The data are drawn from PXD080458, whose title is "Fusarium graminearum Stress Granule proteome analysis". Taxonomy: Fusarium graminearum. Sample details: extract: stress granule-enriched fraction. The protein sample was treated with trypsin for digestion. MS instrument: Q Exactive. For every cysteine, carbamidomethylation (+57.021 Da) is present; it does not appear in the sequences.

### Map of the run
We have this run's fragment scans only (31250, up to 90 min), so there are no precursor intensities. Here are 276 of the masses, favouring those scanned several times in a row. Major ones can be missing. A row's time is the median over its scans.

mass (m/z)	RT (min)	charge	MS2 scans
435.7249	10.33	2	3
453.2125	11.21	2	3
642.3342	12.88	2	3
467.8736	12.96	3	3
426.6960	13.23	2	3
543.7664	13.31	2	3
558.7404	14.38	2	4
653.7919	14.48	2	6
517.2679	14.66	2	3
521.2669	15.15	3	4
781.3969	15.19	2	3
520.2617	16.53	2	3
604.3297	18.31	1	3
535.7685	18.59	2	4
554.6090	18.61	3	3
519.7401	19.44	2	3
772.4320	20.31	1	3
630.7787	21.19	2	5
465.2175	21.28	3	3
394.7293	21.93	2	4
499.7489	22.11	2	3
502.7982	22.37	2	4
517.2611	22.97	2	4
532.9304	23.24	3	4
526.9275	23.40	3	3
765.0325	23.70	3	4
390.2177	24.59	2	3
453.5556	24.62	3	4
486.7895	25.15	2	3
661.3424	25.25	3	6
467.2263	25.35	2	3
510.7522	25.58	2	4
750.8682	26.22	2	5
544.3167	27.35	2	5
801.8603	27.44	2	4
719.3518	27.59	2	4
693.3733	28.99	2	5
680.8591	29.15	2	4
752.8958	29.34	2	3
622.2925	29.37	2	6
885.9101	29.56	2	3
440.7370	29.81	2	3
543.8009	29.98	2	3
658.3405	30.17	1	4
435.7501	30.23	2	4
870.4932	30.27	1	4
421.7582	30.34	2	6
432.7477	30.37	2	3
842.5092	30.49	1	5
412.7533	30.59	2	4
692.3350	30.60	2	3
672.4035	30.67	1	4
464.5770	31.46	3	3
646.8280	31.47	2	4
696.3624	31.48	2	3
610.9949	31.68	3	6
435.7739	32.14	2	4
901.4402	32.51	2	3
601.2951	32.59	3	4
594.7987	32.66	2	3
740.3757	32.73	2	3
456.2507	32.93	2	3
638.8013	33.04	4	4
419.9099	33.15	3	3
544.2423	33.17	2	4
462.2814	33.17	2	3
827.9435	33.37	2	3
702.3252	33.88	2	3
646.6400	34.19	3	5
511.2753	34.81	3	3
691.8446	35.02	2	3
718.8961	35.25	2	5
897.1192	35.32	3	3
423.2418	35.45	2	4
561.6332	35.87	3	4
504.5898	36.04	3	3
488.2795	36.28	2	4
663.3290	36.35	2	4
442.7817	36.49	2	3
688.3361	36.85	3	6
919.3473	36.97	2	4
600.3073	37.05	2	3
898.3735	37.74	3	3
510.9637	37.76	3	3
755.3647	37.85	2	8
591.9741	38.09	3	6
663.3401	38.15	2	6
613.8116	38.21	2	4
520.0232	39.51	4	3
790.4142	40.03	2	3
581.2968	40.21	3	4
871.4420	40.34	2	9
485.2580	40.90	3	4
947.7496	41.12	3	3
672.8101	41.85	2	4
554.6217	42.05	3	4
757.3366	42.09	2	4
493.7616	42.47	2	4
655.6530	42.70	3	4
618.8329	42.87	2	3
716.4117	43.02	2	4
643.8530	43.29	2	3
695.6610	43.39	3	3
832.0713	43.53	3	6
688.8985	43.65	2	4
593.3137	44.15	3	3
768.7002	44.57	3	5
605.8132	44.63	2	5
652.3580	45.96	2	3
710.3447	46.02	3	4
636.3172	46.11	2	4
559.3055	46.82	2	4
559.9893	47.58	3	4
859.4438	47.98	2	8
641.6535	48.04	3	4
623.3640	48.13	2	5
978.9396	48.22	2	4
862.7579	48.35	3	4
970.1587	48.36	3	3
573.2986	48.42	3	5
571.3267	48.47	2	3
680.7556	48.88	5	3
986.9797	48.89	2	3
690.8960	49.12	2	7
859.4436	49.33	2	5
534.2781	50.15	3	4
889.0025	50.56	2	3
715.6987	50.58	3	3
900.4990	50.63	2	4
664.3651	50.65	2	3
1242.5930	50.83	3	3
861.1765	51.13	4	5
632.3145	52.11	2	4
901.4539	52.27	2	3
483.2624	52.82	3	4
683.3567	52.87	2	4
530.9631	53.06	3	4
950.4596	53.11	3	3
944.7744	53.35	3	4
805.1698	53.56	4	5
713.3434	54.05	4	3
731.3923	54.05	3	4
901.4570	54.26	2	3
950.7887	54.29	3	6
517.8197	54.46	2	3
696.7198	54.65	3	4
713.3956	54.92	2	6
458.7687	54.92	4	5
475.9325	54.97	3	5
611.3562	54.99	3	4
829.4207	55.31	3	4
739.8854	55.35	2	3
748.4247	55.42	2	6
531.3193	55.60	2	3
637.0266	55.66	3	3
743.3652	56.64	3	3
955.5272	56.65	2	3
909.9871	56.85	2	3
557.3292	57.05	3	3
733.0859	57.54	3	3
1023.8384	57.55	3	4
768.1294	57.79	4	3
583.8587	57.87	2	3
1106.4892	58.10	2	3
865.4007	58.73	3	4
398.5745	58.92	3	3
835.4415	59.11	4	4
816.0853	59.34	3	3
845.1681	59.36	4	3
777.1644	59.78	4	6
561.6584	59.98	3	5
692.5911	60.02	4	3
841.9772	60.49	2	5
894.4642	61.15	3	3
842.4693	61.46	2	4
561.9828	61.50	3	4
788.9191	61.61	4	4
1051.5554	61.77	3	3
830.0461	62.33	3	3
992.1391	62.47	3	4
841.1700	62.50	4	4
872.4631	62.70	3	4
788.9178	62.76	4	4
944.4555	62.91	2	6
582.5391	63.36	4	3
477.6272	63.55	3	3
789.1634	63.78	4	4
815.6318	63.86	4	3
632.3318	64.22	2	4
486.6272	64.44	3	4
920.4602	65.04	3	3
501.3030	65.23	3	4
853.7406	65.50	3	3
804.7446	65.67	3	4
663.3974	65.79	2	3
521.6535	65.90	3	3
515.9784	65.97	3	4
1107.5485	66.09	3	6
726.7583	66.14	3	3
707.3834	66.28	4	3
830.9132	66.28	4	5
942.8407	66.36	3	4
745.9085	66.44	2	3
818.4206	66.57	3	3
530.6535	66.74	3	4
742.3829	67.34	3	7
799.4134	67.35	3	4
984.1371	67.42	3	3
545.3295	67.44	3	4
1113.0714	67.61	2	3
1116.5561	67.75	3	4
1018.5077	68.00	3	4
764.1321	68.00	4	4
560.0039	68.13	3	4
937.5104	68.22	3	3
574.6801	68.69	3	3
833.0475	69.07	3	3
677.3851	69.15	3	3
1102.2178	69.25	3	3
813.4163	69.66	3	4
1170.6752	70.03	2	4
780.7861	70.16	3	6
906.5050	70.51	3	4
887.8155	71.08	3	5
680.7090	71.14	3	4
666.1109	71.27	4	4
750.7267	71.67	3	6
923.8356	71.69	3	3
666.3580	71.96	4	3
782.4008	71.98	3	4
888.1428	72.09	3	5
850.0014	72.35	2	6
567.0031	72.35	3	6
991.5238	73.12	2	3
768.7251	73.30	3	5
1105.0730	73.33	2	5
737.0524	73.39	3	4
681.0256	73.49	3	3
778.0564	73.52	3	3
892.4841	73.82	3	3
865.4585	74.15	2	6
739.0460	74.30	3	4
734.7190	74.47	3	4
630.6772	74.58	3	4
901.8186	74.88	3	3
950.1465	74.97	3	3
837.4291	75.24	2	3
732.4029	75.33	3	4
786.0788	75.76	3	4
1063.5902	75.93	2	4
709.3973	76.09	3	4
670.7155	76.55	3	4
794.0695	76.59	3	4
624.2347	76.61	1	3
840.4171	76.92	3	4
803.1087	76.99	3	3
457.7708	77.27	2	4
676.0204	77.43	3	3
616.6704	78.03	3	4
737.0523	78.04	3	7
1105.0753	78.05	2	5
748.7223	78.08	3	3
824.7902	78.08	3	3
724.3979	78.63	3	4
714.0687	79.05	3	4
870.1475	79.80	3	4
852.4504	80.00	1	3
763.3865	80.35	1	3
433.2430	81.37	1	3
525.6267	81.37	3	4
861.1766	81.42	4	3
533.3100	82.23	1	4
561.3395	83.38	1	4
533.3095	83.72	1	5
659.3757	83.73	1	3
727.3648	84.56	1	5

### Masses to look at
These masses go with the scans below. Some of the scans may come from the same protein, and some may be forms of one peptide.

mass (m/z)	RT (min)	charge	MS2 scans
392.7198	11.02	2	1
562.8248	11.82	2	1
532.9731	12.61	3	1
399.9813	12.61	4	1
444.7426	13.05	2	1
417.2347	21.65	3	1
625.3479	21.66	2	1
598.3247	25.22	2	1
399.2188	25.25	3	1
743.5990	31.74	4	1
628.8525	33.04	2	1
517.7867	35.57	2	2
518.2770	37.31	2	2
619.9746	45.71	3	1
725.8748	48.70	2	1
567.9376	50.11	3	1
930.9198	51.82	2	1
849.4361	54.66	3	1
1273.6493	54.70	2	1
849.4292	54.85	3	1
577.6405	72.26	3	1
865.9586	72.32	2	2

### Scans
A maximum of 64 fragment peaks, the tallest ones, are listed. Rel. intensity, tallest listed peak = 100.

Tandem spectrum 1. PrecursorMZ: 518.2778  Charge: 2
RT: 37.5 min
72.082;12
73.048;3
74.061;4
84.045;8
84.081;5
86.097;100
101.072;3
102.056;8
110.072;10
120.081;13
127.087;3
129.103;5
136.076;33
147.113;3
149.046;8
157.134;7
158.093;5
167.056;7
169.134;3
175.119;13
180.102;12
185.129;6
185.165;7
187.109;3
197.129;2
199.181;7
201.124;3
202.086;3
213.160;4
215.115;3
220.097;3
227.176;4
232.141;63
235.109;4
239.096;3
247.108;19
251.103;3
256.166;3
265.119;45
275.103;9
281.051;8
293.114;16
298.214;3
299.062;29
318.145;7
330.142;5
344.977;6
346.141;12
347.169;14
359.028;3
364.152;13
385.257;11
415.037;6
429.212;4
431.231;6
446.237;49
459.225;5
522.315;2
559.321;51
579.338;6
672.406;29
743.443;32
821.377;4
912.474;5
Candidates, best first:
- EYALIVN(deam)GR | 99%
Protein: Mitochondrial genome maintenance protein MGM101 (FUG_LOCUS839, A0A4U9F0P9, Gibberella zeae)
Fragment annotation:
175.119	y1
232.141	y2
347.169	y3
446.237	y4
559.321	y5
672.406	y6
743.443	y7
293.114	b2
364.152	b3
158.093	y1-NH3
215.115	y2-NH3
330.142	y3-NH3
429.212	y4-NH3
275.103	b2-H2O
346.141	b3-H2O
459.225	b4-H2O
102.056	a1
265.119	a2
157.134	internal AL-CO
185.129	internal AL
185.165	internal IV-CO
199.181	internal LI-CO
213.160	internal IV
227.176	internal LI
235.109	internal YA
298.214	internal ALI
72.082	imm V
84.045	imm E-H2O
86.097	imm L/I
136.076	imm Y

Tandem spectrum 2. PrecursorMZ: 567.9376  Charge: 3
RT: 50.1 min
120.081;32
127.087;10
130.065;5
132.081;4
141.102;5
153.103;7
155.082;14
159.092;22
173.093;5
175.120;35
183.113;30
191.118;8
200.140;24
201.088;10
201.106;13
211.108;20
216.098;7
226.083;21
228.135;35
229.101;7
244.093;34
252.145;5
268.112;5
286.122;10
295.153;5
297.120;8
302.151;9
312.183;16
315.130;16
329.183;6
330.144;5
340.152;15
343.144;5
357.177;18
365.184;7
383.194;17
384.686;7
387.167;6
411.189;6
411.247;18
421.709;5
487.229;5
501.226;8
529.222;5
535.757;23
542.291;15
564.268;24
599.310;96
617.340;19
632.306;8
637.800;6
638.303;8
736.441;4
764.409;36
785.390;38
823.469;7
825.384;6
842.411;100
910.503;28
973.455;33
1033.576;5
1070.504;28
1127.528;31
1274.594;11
Candidates, best first:
- LNEAFGPMGWGMVHR | 99%
Protein: Mitochondrial genome maintenance protein MGM101 (FUG_LOCUS839, A0A4U9F0P9, Gibberella zeae)
Fragment annotation:
175.120	y1
312.183	y2
411.247	y3
542.291	y4
599.310	y5
785.390	y6
842.411	y7
421.709	y7++
973.455	y8
487.229	y8++
1070.504	y9
535.757	y9++
1127.528	y10
564.268	y10++
1274.594	y11
637.800	y11++
228.135	b2
357.177	b3
632.306	b6
295.153	y2-NH3
384.686	y6-NH3++
825.384	y7-NH3
211.108	b2-NH3
340.152	b3-NH3
411.189	b4-NH3
200.140	a2
329.183	a3
127.087	internal GP-CO
155.082	internal GP
173.093	internal EA-CO
201.088	internal EA
201.106	internal PM-CO
216.098	internal NE-CO
226.083	internal NE-H2O
229.101	internal PM
244.093	internal NE
286.122	internal GPM
297.120	internal NEA-H2O
302.151	internal FGP
315.130	internal NEA
343.144	internal GPMG
529.222	internal PMGWG
120.081	imm F
159.092	imm W
638.303	y11++ isotope

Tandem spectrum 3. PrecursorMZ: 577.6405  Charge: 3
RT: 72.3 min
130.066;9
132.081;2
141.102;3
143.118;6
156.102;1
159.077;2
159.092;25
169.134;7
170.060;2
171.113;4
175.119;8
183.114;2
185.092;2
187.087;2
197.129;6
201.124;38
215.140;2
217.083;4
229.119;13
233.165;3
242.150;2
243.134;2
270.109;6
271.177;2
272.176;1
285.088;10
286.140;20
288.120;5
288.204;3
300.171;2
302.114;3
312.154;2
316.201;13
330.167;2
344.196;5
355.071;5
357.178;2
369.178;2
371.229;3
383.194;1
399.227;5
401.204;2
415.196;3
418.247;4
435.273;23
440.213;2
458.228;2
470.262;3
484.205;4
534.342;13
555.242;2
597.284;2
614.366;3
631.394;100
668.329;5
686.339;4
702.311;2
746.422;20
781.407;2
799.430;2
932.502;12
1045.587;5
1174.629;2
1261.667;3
Candidates, best first:
- DLGIASELWDPVFIR | 99%
Protein: Mitochondrial genome maintenance protein MGM101 (FUG_LOCUS839, A0A4U9F0P9, Gibberella zeae)
Fragment annotation:
175.119	y1
288.204	y2
435.273	y3
534.342	y4
631.394	y5
316.201	y5++
746.422	y6
932.502	y7
1045.587	y8
1174.629	y9
1261.667	y10
229.119	b2
286.140	b3
399.227	b4
470.262	b5
686.339	b7
271.177	y2-NH3
418.247	y3-NH3
614.366	y5-NH3
668.329	b7-H2O
781.407	b8-H2O
201.124	a2
371.229	a4
143.118	internal LG-CO
159.077	internal AS
169.134	internal PV-CO
171.113	internal LG
197.129	internal PV
215.140	internal EL-CO
217.083	internal SE
242.150	internal GIA
243.134	internal EL
270.109	internal ASE-H2O
272.176	internal LW-CO
288.120	internal ASE
300.171	internal LW
302.114	internal WD
312.154	internal DPV
330.167	internal SEL
344.196	internal PVF
401.204	internal IASE
415.196	internal LWD
159.092	imm W

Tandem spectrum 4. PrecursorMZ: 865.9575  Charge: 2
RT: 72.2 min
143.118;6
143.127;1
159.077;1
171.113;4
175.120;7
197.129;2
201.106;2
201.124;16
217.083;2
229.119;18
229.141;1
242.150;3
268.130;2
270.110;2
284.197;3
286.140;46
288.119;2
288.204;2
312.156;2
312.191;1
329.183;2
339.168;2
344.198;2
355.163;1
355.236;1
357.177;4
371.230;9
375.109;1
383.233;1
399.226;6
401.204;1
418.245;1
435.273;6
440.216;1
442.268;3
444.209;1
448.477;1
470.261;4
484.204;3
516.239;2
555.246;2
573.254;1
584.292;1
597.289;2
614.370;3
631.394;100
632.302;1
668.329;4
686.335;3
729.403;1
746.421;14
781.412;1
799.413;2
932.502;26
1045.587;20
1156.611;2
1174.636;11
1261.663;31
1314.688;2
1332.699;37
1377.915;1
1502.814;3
The same neutral mass as scan 3, in a different charge state and at about the same time. Recurring here: scan 3's y2, y3, y5, y6, y7, y8, y9 and y10.
Candidates, best first:
- DLGIASELWDPVFIR | 99%
Protein: Mitochondrial genome maintenance protein MGM101 (FUG_LOCUS839, A0A4U9F0P9, Gibberella zeae)
Fragment annotation:
175.120	y1
288.204	y2
435.273	y3
631.394	y5
746.421	y6
932.502	y7
1045.587	y8
1174.636	y9
1261.663	y10
1332.699	y11
1502.814	y13
229.119	b2
286.140	b3
399.226	b4
470.261	b5
686.335	b7
418.245	y3-NH3
614.370	y5-NH3
1156.611	y9-H2O
1314.688	y11-H2O
268.130	b3-H2O
668.329	b7-H2O
781.412	b8-H2O
201.124	a2
371.230	a4
442.268	a5
143.118	internal LG-CO
159.077	internal AS
171.113	internal LG
197.129	internal PV
217.083	internal SE
242.150	internal GIA
270.110	internal ASE-H2O
284.197	internal LGI
288.119	internal ASE
312.156	internal DPV
329.183	internal GIAS
344.198	internal PVF
355.236	internal LGIA
401.204	internal IASE

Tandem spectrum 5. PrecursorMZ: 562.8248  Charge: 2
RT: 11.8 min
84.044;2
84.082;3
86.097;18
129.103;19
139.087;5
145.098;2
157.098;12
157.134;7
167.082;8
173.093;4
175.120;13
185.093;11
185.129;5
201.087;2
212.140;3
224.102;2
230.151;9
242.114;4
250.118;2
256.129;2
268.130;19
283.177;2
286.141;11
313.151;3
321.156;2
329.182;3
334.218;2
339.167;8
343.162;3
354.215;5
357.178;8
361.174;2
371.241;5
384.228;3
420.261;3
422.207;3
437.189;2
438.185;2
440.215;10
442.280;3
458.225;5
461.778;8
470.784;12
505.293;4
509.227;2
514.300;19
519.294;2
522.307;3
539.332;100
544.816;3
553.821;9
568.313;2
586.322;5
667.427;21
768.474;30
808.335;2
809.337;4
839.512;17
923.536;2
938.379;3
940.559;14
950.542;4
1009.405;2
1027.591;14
Candidates, best first:
- PSTATKPAPVR | 99%
Protein: Mitochondrial genome maintenance protein MGM101 (FUG_LOCUS839, A0A4U9F0P9, Gibberella zeae)
Fragment annotation:
175.120	y1
371.241	y3
442.280	y4
539.332	y5
667.427	y6
334.218	y6++
768.474	y7
839.512	y8
420.261	y8++
940.559	y9
470.784	y9++
1027.591	y10
514.300	y10++
185.093	b2
286.141	b3
357.178	b4
458.225	b5
586.322	b6
950.542	b10
354.215	y3-NH3
522.307	y5-NH3
923.536	y9-NH3
461.778	y9-H2O++
505.293	y10-H2O++
167.082	b2-H2O
268.130	b3-H2O
339.167	b4-H2O
440.215	b5-H2O
568.313	b6-H2O
157.098	a2
329.182	a4
553.821	p-H2O++
145.098	internal TA-CO
173.093	internal TA
212.140	internal TK-H2O
230.151	internal TK
361.174	internal STAT
84.082	imm K-NH3

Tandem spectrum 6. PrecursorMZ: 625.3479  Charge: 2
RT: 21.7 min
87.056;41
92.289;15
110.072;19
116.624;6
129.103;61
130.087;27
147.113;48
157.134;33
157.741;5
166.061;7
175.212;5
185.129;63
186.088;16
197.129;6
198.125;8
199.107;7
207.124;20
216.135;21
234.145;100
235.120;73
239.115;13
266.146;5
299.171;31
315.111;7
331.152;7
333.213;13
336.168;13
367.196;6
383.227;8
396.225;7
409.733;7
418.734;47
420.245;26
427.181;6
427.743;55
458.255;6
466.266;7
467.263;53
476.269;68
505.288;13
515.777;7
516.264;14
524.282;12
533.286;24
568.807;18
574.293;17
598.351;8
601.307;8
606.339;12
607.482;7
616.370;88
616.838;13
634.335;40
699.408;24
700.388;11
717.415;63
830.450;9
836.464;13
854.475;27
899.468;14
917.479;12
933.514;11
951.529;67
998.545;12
Candidates, best first:
- LANPHTPVSVSK | 99%
Protein: Mitochondrial genome maintenance protein MGM101 (FUG_LOCUS839, A0A4U9F0P9, Gibberella zeae)
Fragment annotation:
147.113	y1
234.145	y2
333.213	y3
420.245	y4
616.370	y6
717.415	y7
854.475	y8
427.743	y8++
951.529	y9
476.269	y9++
568.807	y11++
185.129	b2
299.171	b3
396.225	b4
533.286	b5
634.335	b6
830.450	b8
917.479	b9
129.103	y1-H2O
130.087	y1-NH3
216.135	y2-H2O
598.351	y6-H2O
699.408	y7-H2O
700.388	y7-NH3
836.464	y8-H2O
418.734	y8-H2O++
933.514	y9-H2O
467.263	y9-H2O++
524.282	y10-H2O++
516.264	b5-NH3
899.468	b9-H2O
998.545	b10-H2O
157.134	a2
505.288	a5
606.339	a6
616.838	p-NH3++
186.088	internal AN
197.129	internal PV
199.107	internal TP
207.124	internal PH-CO
235.120	internal PH
239.115	internal HT
336.168	internal PHT
383.227	internal PVSV
87.056	imm N
110.072	imm H

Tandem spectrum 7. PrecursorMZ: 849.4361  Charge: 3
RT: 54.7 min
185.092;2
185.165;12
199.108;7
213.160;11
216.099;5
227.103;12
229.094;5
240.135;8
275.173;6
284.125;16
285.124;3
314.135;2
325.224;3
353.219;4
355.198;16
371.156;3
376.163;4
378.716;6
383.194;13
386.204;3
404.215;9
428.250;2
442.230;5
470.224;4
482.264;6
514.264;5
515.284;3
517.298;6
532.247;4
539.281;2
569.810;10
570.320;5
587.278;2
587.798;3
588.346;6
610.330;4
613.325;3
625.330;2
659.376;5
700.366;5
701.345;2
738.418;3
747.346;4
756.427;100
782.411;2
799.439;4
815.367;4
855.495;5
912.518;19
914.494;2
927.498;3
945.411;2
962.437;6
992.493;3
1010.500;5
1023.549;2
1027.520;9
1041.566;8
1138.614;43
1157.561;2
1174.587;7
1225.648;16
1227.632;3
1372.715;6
Candidates, best first:
- IVSQSQGVNNFFSPEGVPAAIEGAK | 99%
Protein: Mitochondrial genome maintenance protein MGM101 (FUG_LOCUS839, A0A4U9F0P9, Gibberella zeae)
Fragment annotation:
275.173	y3
404.215	y4
517.298	y5
659.376	y7
756.427	y8
378.716	y8++
855.495	y9
912.518	y10
1041.566	y11
1138.614	y12
569.810	y12++
1225.648	y13
613.325	y13++
1372.715	y14
213.160	b2
428.250	b4
515.284	b5
700.366	b7
799.439	b8
1027.520	b10
1174.587	b11
386.204	y4-H2O
570.320	y6-H2O
738.418	y8-H2O
1023.549	y11-H2O
625.330	b6-H2O
782.411	b8-NH3
1010.500	b10-NH3
1157.561	b11-NH3
185.165	a2
185.092	internal SP
199.108	internal PE-CO
216.099	internal SQ
227.103	internal PE
229.094	internal NN
240.135	internal PAA
284.125	internal PEG
314.135	internal SPE
353.219	internal PAAI
371.156	internal SPEG
376.163	internal NNF
383.194	internal PEGV
482.264	internal PAAIE
539.281	internal PAAIEG

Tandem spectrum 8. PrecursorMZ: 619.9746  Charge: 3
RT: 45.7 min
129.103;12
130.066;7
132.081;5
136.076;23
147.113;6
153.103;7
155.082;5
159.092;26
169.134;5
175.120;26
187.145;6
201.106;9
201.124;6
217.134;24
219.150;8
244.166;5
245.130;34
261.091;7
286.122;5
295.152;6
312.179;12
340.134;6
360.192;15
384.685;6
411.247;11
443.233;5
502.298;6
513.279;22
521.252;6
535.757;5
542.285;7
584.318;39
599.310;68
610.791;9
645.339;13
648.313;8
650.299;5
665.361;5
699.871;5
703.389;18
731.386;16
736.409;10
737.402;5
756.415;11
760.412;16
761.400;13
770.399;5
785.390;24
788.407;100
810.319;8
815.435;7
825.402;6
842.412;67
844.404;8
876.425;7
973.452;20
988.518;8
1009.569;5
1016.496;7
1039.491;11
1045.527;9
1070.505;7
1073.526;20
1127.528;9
Compared with scan 2, the neutral mass is about 156.11 Da heavier. The peaks in common include scan 2's y4, y5, y6, y7, y8, y9, y9++ and y10. Shifted by that mass: scan 2's b3 to 513.279 (b4 here), b6 to 788.407 (b7 here).
Candidates, best first:
- RLNEAFGPMGWGMVHR | 99%
Protein: Mitochondrial genome maintenance protein MGM101 (FUG_LOCUS839, A0A4U9F0P9, Gibberella zeae)
Fragment annotation:
175.120	y1
312.179	y2
411.247	y3
542.285	y4
599.310	y5
785.390	y6
842.412	y7
973.452	y8
1070.505	y9
535.757	y9++
1127.528	y10
513.279	b4
584.318	b5
731.386	b6
788.407	b7
443.233	b8++
1016.496	b9
1073.526	b10
295.152	y2-NH3
384.685	y6-NH3++
770.399	b7-H2O
650.299	b12-NH3++
703.389	a6
760.412	a7
1045.527	a10
155.082	internal GP
286.122	internal GPM
159.092	imm W

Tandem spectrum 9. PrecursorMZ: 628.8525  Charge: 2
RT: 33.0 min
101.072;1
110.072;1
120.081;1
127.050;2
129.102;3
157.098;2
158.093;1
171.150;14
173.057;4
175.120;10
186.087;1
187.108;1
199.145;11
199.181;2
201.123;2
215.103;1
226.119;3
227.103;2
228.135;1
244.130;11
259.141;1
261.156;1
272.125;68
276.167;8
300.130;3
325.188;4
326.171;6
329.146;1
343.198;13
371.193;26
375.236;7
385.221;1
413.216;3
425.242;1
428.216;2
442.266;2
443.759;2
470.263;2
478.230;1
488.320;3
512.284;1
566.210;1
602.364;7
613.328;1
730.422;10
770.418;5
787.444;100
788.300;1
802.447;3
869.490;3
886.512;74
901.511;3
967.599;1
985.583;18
Candidates, best first:
- GDVVVGQNIVTR | 99%
Protein: Mitochondrial genome maintenance protein MGM101 (FUG_LOCUS839, A0A4U9F0P9, Gibberella zeae)
Fragment annotation:
175.120	y1
276.167	y2
375.236	y3
488.320	y4
602.364	y5
730.422	y6
787.444	y7
886.512	y8
443.759	y8++
985.583	y9
173.057	b2
272.125	b3
371.193	b4
470.263	b5
158.093	y1-NH3
259.141	y2-NH3
770.418	y7-NH3
385.221	y7-H2O++
869.490	y8-NH3
244.130	a3
343.198	a4
442.266	a5
129.102	internal VG-CO
157.098	internal VG
171.150	internal VV-CO
186.087	internal GQ
187.108	internal DV-CO
199.145	internal VV
201.123	internal VT
215.103	internal DV
228.135	internal NI
300.130	internal GQN
413.216	internal GQNI
101.072	imm Q

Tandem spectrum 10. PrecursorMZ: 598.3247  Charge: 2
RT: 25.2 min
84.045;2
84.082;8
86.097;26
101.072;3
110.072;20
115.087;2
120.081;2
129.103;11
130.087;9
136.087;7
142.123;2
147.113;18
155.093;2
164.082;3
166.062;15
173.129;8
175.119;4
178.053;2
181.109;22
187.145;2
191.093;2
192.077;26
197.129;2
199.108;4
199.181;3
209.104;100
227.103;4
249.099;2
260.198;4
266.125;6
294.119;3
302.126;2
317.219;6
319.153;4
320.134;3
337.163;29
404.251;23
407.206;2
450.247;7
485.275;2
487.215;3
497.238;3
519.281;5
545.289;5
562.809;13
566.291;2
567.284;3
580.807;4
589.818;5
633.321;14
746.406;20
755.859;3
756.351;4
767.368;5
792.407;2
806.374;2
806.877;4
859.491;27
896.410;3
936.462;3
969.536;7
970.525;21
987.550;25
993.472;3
Candidates, best first:
- AHQLINDSGLK | 99%
Protein: Succinate--CoA ligase [ADP-forming] subunit beta, mitochondrial (FUG_LOCUS562353, A0A2H3HG16, Gibberella zeae)
Fragment annotation:
147.113	y1
260.198	y2
317.219	y3
404.251	y4
519.281	y5
633.321	y6
746.406	y7
859.491	y8
987.550	y9
562.809	y10++
209.104	b2
337.163	b3
450.247	b4
792.407	b7
936.462	b9
129.103	y1-H2O
130.087	y1-NH3
969.536	y9-H2O
970.525	y9-NH3
485.275	y9-H2O++
191.093	b2-H2O
319.153	b3-H2O
320.134	b3-NH3
181.109	a2
589.818	p-NH3++
266.125	internal HQ
84.045	imm Q-NH3
84.082	imm K-NH3
86.097	imm L/I
101.072	imm Q
110.072	imm H

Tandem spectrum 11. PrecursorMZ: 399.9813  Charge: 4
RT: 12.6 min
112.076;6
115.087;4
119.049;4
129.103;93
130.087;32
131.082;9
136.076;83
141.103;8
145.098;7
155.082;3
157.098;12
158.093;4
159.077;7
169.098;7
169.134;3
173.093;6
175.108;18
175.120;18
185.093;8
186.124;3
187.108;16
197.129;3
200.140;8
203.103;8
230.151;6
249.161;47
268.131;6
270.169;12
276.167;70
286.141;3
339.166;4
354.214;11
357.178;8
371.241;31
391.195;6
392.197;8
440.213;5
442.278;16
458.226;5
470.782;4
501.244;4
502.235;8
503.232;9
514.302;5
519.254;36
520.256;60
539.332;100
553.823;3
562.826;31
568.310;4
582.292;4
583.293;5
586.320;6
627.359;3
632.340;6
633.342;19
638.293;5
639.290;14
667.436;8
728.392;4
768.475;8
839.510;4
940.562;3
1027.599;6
Compared with scan 5, this peptide measures about 472.26 Da heavier. The peaks in common include that scan's y4, y5, y7, y8, y9, y9++, y10 and y10++.
Candidates, best first:
- TTAAKPSTATKPAPVR | 99%
Protein: Mitochondrial genome maintenance protein MGM101 (FUG_LOCUS839, A0A4U9F0P9, Gibberella zeae)
Fragment annotation:
175.120	y1
371.241	y3
186.124	y3++
442.278	y4
539.332	y5
270.169	y5++
768.475	y7
839.510	y8
940.562	y9
470.782	y9++
1027.599	y10
514.302	y10++
562.826	y11++
203.103	b2
158.093	y1-NH3
354.214	y3-NH3
553.823	y11-H2O++
185.093	b2-H2O
175.108	a2
268.131	internal PST-H2O
286.141	internal PST
357.178	internal PSTA
458.226	internal PSTAT
586.320	internal PSTATK

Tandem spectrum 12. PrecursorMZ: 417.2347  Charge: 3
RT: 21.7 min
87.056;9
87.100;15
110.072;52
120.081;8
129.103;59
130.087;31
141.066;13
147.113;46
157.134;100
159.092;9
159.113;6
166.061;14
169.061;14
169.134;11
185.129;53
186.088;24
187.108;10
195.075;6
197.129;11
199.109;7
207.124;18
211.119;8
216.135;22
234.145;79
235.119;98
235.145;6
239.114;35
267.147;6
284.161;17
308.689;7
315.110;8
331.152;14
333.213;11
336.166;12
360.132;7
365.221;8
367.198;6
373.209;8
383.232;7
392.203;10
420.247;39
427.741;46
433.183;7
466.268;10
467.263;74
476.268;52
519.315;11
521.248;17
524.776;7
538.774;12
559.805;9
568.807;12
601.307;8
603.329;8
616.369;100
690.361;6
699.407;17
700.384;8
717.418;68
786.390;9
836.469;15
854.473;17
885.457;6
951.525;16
Same neutral mass as scan 6, at another charge and at about the same time. Shared peaks include scan 6's y4, y6, y7, y8, y8++, y9, y9++ and y11++.
Candidates, best first:
- LANPHTPVSVSK | 99%
Protein: Mitochondrial genome maintenance protein MGM101 (FUG_LOCUS839, A0A4U9F0P9, Gibberella zeae)
Fragment annotation:
147.113	y1
234.145	y2
333.213	y3
420.247	y4
519.315	y5
616.369	y6
308.689	y6++
717.418	y7
854.473	y8
427.741	y8++
951.525	y9
476.268	y9++
568.807	y11++
185.129	b2
267.147	b5++
129.103	y1-H2O
130.087	y1-NH3
216.135	y2-H2O
699.407	y7-H2O
700.384	y7-NH3
836.469	y8-H2O
467.263	y9-H2O++
524.776	y10-NH3++
559.805	y11-H2O++
157.134	a2
159.113	internal VS-CO
169.134	internal PV-CO
186.088	internal AN
187.108	internal VS
197.129	internal PV
199.109	internal TP
207.124	internal PH-CO
211.119	internal HT-CO
235.119	internal PH
239.114	internal HT
284.161	internal PVS
336.166	internal PHT
373.209	internal VSVS
383.232	internal PVSV
87.056	imm N
110.072	imm H

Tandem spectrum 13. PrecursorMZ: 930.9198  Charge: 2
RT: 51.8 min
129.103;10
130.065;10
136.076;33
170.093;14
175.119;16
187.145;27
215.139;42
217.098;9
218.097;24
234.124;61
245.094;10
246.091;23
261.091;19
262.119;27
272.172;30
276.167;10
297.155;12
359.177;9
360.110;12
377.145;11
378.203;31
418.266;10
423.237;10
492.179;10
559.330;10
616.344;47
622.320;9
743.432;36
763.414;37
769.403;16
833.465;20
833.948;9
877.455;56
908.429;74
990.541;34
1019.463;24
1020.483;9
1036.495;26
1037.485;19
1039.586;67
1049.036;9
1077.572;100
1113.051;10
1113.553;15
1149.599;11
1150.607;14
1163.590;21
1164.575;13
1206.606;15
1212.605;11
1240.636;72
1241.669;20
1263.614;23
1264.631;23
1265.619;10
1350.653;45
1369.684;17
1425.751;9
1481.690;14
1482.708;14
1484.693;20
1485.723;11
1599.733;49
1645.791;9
Candidates, best first:
- NFDDEYSLNFGSSLPR | 99%
Protein: Delta(7)-sterol 5(6)-desaturase ERG3B (ERG3B, A0A0E0SNE8, Gibberella zeae)
Fragment annotation:
175.119	y1
272.172	y2
616.344	y6
763.414	y7
877.455	y8
990.541	y9
1077.572	y10
1240.636	y11
1369.684	y12
1484.693	y13
1599.733	y14
262.119	b2
377.145	b3
492.179	b4
245.094	b2-NH3
234.124	a2
136.076	imm Y

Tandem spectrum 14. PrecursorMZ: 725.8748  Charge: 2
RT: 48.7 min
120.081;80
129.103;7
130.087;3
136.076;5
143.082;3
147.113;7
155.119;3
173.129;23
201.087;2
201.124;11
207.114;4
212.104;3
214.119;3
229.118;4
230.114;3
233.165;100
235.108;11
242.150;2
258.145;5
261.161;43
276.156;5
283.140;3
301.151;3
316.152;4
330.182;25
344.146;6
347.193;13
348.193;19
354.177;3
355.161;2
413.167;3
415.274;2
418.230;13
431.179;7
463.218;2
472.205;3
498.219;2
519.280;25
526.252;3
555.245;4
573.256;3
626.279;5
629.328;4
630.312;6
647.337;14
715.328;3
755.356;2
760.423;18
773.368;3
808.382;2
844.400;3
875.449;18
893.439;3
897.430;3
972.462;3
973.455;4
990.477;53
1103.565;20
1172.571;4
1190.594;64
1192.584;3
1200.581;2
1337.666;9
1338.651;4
Candidates, best first:
- IFSIDDLQTAAEK | 99%
Protein: Succinate--CoA ligase [ADP-forming] subunit beta, mitochondrial (FUG_LOCUS562353, A0A2H3HG16, Gibberella zeae)
Fragment annotation:
147.113	y1
276.156	y2
347.193	y3
418.230	y4
519.280	y5
647.337	y6
760.423	y7
875.449	y8
990.477	y9
1103.565	y10
1190.594	y11
1337.666	y12
261.161	b2
348.193	b3
129.103	y1-H2O
130.087	y1-NH3
258.145	y2-H2O
629.328	y6-H2O
630.312	y6-NH3
972.462	y9-H2O
973.455	y9-NH3
330.182	b3-H2O
233.165	a2
143.082	internal AA
173.129	internal SI-CO
201.087	internal AE
201.124	internal SI
207.114	internal FS-CO
212.104	internal QT-H2O
229.118	internal ID
230.114	internal QT
235.108	internal FS
242.150	internal LQ
283.140	internal QTA-H2O
301.151	internal QTA
316.152	internal SID
344.146	internal IDD
431.179	internal SIDD
463.218	internal FSID
472.205	internal DDLQ
120.081	imm F

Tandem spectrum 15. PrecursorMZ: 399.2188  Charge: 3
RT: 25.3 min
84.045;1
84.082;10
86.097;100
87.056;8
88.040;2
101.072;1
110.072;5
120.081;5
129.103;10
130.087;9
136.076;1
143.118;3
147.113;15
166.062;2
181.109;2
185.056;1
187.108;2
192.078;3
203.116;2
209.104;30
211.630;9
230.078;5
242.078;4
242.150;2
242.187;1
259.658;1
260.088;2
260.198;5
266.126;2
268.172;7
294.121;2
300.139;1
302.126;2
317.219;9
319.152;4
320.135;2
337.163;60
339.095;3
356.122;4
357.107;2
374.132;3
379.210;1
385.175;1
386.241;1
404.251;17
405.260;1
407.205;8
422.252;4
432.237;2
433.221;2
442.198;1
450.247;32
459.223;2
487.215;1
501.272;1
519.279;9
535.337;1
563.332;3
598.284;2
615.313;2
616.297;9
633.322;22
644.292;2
Same neutral mass as scan 10, in a different charge state and at about the same time. Shared peaks include that scan's b3, b4, y1, y2, y3, y4, y5 and y6.
Candidates, best first:
- AHQLINDSGLK | 99%
Protein: Succinate--CoA ligase [ADP-forming] subunit beta, mitochondrial (FUG_LOCUS562353, A0A2H3HG16, Gibberella zeae)
Fragment annotation:
147.113	y1
260.198	y2
317.219	y3
404.251	y4
519.279	y5
633.322	y6
209.104	b2
337.163	b3
450.247	b4
563.332	b5
129.103	y1-H2O
130.087	y1-NH3
242.187	y2-H2O
386.241	y4-H2O
501.272	y5-H2O
615.313	y6-H2O
616.297	y6-NH3
319.152	b3-H2O
320.135	b3-NH3
432.237	b4-H2O
433.221	b4-NH3
181.109	a2
422.252	a4
535.337	a5
230.078	internal ND
242.078	internal DSG-H2O
242.150	internal QL
260.088	internal DSG
266.126	internal HQ
374.132	internal NDSG
379.210	internal HQL
84.045	imm Q-NH3
84.082	imm K-NH3
86.097	imm L/I
87.056	imm N
88.040	imm D
101.072	imm Q
110.072	imm H

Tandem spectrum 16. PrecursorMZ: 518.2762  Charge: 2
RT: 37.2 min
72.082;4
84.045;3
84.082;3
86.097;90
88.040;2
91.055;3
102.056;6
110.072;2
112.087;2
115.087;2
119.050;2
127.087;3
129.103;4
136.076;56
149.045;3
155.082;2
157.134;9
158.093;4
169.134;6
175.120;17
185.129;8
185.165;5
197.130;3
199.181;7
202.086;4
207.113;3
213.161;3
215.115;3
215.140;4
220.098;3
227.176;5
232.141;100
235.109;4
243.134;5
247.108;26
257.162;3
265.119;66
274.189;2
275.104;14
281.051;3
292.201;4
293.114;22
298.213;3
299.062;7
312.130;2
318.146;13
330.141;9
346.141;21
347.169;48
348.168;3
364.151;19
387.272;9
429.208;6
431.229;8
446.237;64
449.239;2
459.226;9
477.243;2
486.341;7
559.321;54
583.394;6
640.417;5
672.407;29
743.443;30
Same precursor as scan 1 and at about the same time. The peaks in common include that scan's b3, y1, y2, y3, y4, y5, y6 and y7.
Candidates, best first:
- EYALIVN(deam)GR | 99%
Protein: Mitochondrial genome maintenance protein MGM101 (FUG_LOCUS839, A0A4U9F0P9, Gibberella zeae)
Fragment annotation:
175.120	y1
232.141	y2
347.169	y3
446.237	y4
559.321	y5
672.407	y6
743.443	y7
293.114	b2
364.151	b3
158.093	y1-NH3
215.115	y2-NH3
330.141	y3-NH3
429.208	y4-NH3
275.104	b2-H2O
346.141	b3-H2O
459.226	b4-H2O
102.056	a1
265.119	a2
157.134	internal AL-CO
185.129	internal AL
185.165	internal IV-CO
199.181	internal LI-CO
207.113	internal YA-CO
213.161	internal IV
227.176	internal LI
235.109	internal YA
298.213	internal ALI
72.082	imm V
84.045	imm E-H2O
86.097	imm L/I
112.087	imm R-NH3
136.076	imm Y

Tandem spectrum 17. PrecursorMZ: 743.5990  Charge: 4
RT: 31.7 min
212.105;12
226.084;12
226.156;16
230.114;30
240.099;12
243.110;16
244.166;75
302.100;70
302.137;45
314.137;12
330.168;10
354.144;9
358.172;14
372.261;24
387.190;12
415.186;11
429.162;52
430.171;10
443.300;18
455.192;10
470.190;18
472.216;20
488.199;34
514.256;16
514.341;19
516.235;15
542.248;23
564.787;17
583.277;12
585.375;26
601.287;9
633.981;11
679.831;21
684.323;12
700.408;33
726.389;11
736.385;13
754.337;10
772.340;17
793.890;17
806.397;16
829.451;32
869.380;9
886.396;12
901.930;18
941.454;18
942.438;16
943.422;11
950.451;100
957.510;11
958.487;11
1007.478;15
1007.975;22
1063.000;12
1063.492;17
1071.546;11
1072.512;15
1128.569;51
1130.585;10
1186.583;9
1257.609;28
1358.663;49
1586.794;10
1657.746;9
Candidates, best first:
- SVDADITQQNPSEDITEGNQEDAAAKPK | 99%
Protein: Mitochondrial genome maintenance protein MGM101 (FUG_LOCUS839, A0A4U9F0P9, Gibberella zeae)
Fragment annotation:
244.166	y2
372.261	y3
443.300	y4
514.341	y5
585.375	y6
700.408	y7
829.451	y8
957.510	y9
1071.546	y10
1128.569	y11
564.787	y11++
1257.609	y12
1358.663	y13
679.831	y13++
736.385	y14++
1586.794	y15
793.890	y15++
901.930	y17++
950.451	y18++
633.981	y18+++
1007.478	y19++
302.137	b3
488.199	b5
601.287	b6
1072.512	b10
226.156	y2-H2O
941.454	y18-H2O++
1063.000	y20-NH3++
470.190	b5-H2O
583.277	b6-H2O
684.323	b7-H2O
212.105	internal NP
230.114	internal TQ
243.110	internal QN
302.100	internal DAD
314.137	internal PSE
330.168	internal DIT
358.172	internal TQQ
415.186	internal DADI
429.162	internal PSED
472.216	internal TQQN
542.248	internal PSEDI
1007.975	y19++ isotope

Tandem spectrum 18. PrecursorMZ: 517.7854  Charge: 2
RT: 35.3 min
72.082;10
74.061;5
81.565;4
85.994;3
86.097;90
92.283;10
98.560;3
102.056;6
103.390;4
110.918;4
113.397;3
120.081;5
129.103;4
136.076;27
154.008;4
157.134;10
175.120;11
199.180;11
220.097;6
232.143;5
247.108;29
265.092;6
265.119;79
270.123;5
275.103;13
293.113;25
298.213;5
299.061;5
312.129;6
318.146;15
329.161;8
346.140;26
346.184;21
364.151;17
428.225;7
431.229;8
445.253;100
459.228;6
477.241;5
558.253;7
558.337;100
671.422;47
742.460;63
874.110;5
Against scan 16, the neutral mass is about 0.98 Da lighter. Recurring here: that scan's b2, b3, y1 and y2. Moved by the same mass: scan 16's y3 to 346.184, y4 to 445.253, y5 to 558.337, y6 to 671.422, y7 to 742.460.
Candidates, best first:
- EYALIVNGR | 99%
Protein: Mitochondrial genome maintenance protein MGM101 (FUG_LOCUS839, A0A4U9F0P9, Gibberella zeae)
Fragment annotation:
175.120	y1
232.143	y2
346.184	y3
445.253	y4
558.337	y5
671.422	y6
742.460	y7
293.113	b2
364.151	b3
477.241	b4
329.161	y3-NH3
428.225	y4-NH3
275.103	b2-H2O
346.140	b3-H2O
459.228	b4-H2O
102.056	a1
265.119	a2
298.213	internal ALI
72.082	imm V
86.097	imm L/I
136.076	imm Y

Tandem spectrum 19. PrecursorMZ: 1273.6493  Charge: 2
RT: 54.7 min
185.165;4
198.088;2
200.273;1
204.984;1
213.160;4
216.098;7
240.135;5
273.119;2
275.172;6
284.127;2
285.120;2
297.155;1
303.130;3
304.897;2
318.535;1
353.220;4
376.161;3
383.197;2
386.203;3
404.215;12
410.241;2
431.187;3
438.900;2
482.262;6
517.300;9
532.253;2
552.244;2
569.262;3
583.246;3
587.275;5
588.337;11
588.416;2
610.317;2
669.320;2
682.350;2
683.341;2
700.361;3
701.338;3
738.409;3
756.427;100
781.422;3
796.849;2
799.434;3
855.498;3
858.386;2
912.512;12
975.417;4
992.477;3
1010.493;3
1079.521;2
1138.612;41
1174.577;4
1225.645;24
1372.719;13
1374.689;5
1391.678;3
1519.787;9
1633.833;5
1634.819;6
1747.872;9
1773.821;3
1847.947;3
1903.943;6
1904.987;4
Same neutral mass as scan 7, at another charge and at about the same time. Shared peaks include that scan's y4, y5, y8, y9, y10, y12, y13 and y14.
Candidates, best first:
- IVSQSQGVNNFFSPEGVPAAIEGAK | 99%
Protein: Mitochondrial genome maintenance protein MGM101 (FUG_LOCUS839, A0A4U9F0P9, Gibberella zeae)
Fragment annotation:
275.172	y3
404.215	y4
517.300	y5
588.337	y6
756.427	y8
855.498	y9
912.512	y10
1138.612	y12
1225.645	y13
1372.719	y14
1519.787	y15
1633.833	y16
1747.872	y17
213.160	b2
700.361	b7
799.434	b8
386.203	y4-H2O
410.241	b4-H2O
682.350	b7-H2O
683.341	b7-NH3
781.422	b8-H2O
1010.493	b10-NH3
185.165	a2
198.088	internal SQ-H2O
216.098	internal SQ
240.135	internal PAA
273.119	internal SQG
284.127	internal PEG
285.120	internal SQS-H2O
303.130	internal SQS
353.220	internal PAAI
376.161	internal NNF
383.197	internal PEGV
431.187	internal SQSQ
482.262	internal PAAIE

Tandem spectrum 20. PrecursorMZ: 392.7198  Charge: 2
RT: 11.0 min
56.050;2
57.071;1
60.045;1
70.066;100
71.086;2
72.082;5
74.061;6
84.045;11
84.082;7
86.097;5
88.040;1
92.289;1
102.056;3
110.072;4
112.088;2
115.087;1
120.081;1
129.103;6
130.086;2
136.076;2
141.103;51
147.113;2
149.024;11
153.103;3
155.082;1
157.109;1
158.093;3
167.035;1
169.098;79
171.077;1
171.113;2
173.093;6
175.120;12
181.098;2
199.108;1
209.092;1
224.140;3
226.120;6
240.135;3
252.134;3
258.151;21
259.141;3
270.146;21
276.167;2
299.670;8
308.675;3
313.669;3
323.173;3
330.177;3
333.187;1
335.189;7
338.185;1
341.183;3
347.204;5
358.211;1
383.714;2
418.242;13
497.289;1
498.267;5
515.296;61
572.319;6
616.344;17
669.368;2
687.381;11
Candidates, best first:
- PATPAATR | 99%
Protein: Mitochondrial genome maintenance protein MGM101 (FUG_LOCUS839, A0A4U9F0P9, Gibberella zeae)
Fragment annotation:
175.120	y1
276.167	y2
347.204	y3
418.242	y4
515.296	y5
258.151	y5++
616.344	y6
308.675	y6++
687.381	y7
169.098	b2
270.146	b3
157.109	y1-H2O
158.093	y1-NH3
259.141	y2-NH3
330.177	y3-NH3
497.289	y5-H2O
498.267	y5-NH3
299.670	y6-H2O++
669.368	y7-H2O
335.189	y7-H2O++
252.134	b3-H2O
141.103	a2
383.714	p-H2O++
155.082	internal AT-H2O
171.113	internal TP-CO
173.093	internal AT
181.098	internal TP-H2O
199.108	internal TP
240.135	internal PAA
341.183	internal ATPA
70.066	imm P
74.061	imm T
112.088	imm R-NH3

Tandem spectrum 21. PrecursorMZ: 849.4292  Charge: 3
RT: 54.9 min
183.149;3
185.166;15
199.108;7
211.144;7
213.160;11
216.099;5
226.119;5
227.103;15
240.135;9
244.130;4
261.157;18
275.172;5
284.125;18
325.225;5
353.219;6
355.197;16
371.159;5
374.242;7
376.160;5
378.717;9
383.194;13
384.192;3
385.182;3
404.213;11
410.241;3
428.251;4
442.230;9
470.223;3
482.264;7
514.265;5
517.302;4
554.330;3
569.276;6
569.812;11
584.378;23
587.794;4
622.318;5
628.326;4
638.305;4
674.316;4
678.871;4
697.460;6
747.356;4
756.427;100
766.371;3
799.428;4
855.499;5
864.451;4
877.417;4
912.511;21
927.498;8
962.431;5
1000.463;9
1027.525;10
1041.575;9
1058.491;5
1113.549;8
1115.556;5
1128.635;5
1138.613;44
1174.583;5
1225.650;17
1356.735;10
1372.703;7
The same neutral mass as scan 19, at another charge and at about the same time. The peaks in common include that scan's y4, y5, y8, y9, y10, y12, y13 and y14.
Candidates, best first:
- IVSQSQGVNNFFSPEGVPAAIEGAK | 90%
Protein: Mitochondrial genome maintenance protein MGM101 (FUG_LOCUS839, A0A4U9F0P9, Gibberella zeae)
Fragment annotation:
275.172	y3
404.213	y4
517.302	y5
756.427	y8
378.717	y8++
855.499	y9
912.511	y10
1041.575	y11
1138.613	y12
569.812	y12++
1225.650	y13
1372.703	y14
213.160	b2
428.251	b4
799.428	b8
1027.525	b10
1174.583	b11
1115.556	y22-NH3++
410.241	b4-H2O
185.166	a2
199.108	internal PE-CO
216.099	internal SQ
227.103	internal PE
240.135	internal PAA
284.125	internal PEG
353.219	internal PAAI
371.159	internal SPEG
376.160	internal NNF
383.194	internal PEGV
385.182	internal GVNN
482.264	internal PAAIE

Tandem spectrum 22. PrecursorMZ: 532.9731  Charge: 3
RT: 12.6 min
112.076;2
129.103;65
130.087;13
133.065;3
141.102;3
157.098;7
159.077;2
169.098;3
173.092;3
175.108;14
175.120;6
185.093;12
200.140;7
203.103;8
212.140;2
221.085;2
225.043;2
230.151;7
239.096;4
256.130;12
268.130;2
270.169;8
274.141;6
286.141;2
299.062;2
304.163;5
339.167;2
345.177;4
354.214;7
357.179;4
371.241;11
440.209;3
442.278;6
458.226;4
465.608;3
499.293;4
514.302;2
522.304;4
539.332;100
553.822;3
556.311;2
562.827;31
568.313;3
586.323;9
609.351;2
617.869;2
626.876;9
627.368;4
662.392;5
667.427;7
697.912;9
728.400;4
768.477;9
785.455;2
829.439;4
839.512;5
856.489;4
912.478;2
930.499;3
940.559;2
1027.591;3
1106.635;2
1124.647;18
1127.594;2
Same neutral mass as scan 11, in a different charge state and at about the same time. Recurring here: scan 11's y5, y5++, y7, y8, y9, y10, y10++ and y11++.
Candidates, best first:
- TTAAKPSTATKPAPVR | 99%
Protein: Mitochondrial genome maintenance protein MGM101 (FUG_LOCUS839, A0A4U9F0P9, Gibberella zeae)
Fragment annotation:
175.120	y1
371.241	y3
442.278	y4
539.332	y5
270.169	y5++
667.427	y6
768.477	y7
839.512	y8
940.559	y9
1027.591	y10
514.302	y10++
1124.647	y11
562.827	y11++
626.876	y12++
662.392	y13++
697.912	y14++
465.608	y14+++
499.293	y15+++
203.103	b2
274.141	b3
345.177	b4
829.439	b9
930.499	b10
354.214	y3-NH3
522.304	y5-NH3
1106.635	y11-H2O
553.822	y11-H2O++
617.869	y12-H2O++
185.093	b2-H2O
256.130	b3-H2O
912.478	b10-H2O
175.108	a2
141.102	internal PA-CO
169.098	internal PA
173.092	internal TA
200.140	internal AK
212.140	internal TK-H2O
230.151	internal TK
268.130	internal PST-H2O
286.141	internal PST
357.179	internal PSTA
458.226	internal PSTAT
586.323	internal PSTATK

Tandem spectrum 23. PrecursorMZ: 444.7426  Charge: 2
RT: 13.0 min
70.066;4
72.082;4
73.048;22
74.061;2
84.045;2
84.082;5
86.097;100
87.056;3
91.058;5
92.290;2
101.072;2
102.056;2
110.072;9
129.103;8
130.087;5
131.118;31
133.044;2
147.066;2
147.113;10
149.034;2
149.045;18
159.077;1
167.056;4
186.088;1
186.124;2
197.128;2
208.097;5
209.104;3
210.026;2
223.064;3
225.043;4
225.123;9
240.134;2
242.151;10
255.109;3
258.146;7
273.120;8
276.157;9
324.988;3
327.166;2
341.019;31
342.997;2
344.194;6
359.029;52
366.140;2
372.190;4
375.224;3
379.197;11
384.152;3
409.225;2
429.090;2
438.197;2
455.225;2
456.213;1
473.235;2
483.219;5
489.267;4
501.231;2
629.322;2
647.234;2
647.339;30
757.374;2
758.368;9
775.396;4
Candidates, best first:
- LQGTNVEK | 99%
Protein: Succinate--CoA ligase [ADP-forming] subunit beta, mitochondrial (FUG_LOCUS562353, A0A2H3HG16, Gibberella zeae)
Fragment annotation:
147.113	y1
276.157	y2
375.224	y3
489.267	y4
647.339	y6
775.396	y7
242.151	b2
129.103	y1-H2O
130.087	y1-NH3
258.146	y2-H2O
629.322	y6-H2O
758.368	y7-NH3
379.197	y7-H2O++
225.123	b2-NH3
159.077	internal GT
186.088	internal QG
255.109	internal GTN-H2O
273.120	internal GTN
372.190	internal GTNV
72.082	imm V
74.061	imm T
84.045	imm E-H2O
84.082	imm K-NH3
86.097	imm L/I
87.056	imm N
101.072	imm Q
102.056	imm E

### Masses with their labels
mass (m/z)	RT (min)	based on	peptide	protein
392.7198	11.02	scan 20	PATPAATR	Mitochondrial genome maintenance protein MGM101 (A0A4U9F0P9)
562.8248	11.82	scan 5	PSTATKPAPVR	Mitochondrial genome maintenance protein MGM101 (A0A4U9F0P9)
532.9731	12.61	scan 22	TTAAKPSTATKPAPVR	Mitochondrial genome maintenance protein MGM101 (A0A4U9F0P9)
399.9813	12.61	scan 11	TTAAKPSTATKPAPVR	Mitochondrial genome maintenance protein MGM101 (A0A4U9F0P9)
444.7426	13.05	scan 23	LQGTNVEK	Succinate--CoA ligase [ADP-forming] subunit beta, mitochondrial (A0A2H3HG16)
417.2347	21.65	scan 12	LANPHTPVSVSK	Mitochondrial genome maintenance protein MGM101 (A0A4U9F0P9)
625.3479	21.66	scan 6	LANPHTPVSVSK	Mitochondrial genome maintenance protein MGM101 (A0A4U9F0P9)
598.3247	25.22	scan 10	AHQLINDSGLK	Succinate--CoA ligase [ADP-forming] subunit beta, mitochondrial (A0A2H3HG16)
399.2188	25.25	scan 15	AHQLINDSGLK	Succinate--CoA ligase [ADP-forming] subunit beta, mitochondrial (A0A2H3HG16)
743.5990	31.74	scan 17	SVDADITQQNPSEDITEGNQEDAAAKPK	Mitochondrial genome maintenance protein MGM101 (A0A4U9F0P9)
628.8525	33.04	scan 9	GDVVVGQNIVTR	Mitochondrial genome maintenance protein MGM101 (A0A4U9F0P9)
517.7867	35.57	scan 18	EYALIVNGR	Mitochondrial genome maintenance protein MGM101 (A0A4U9F0P9)
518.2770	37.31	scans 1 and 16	EYALIVN(deam)GR	Mitochondrial genome maintenance protein MGM101 (A0A4U9F0P9)
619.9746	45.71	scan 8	RLNEAFGPMGWGMVHR	Mitochondrial genome maintenance protein MGM101 (A0A4U9F0P9)
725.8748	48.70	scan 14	IFSIDDLQTAAEK	Succinate--CoA ligase [ADP-forming] subunit beta, mitochondrial (A0A2H3HG16)
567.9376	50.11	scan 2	LNEAFGPMGWGMVHR	Mitochondrial genome maintenance protein MGM101 (A0A4U9F0P9)
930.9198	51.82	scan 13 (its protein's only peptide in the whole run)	NFDDEYSLNFGSSLPR	ERG3B (rests on one peptide)
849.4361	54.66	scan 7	IVSQSQGVNNFFSPEGVPAAIEGAK	Mitochondrial genome maintenance protein MGM101 (A0A4U9F0P9)
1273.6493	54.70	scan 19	IVSQSQGVNNFFSPEGVPAAIEGAK	Mitochondrial genome maintenance protein MGM101 (A0A4U9F0P9)
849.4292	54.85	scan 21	IVSQSQGVNNFFSPEGVPAAIEGAK	Mitochondrial genome maintenance protein MGM101 (A0A4U9F0P9)
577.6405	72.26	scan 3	DLGIASELWDPVFIR	Mitochondrial genome maintenance protein MGM101 (A0A4U9F0P9)
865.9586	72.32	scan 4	DLGIASELWDPVFIR	Mitochondrial genome maintenance protein MGM101 (A0A4U9F0P9)

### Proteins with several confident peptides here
- Scans 1, 2, 3, 4, 5, 6, 7, 8, 9, 11, 12, 16, 17, 18, 19, 20, 21 and 22: 11 peptides of Mitochondrial genome maintenance protein MGM101 (FUG_LOCUS839, A0A4U9F0P9, Gibberella zeae). These scans cover residues 112-139, 143-158, 165-172, 187-198, 264-325 and 335-349 of its 388 residues.
- Scans 10, 14, 15 and 23: 3 peptides of Succinate--CoA ligase [ADP-forming] subunit beta, mitochondrial (FUG_LOCUS562353, A0A2H3HG16, Gibberella zeae). These scans cover residues 390-421 of its 445 residues.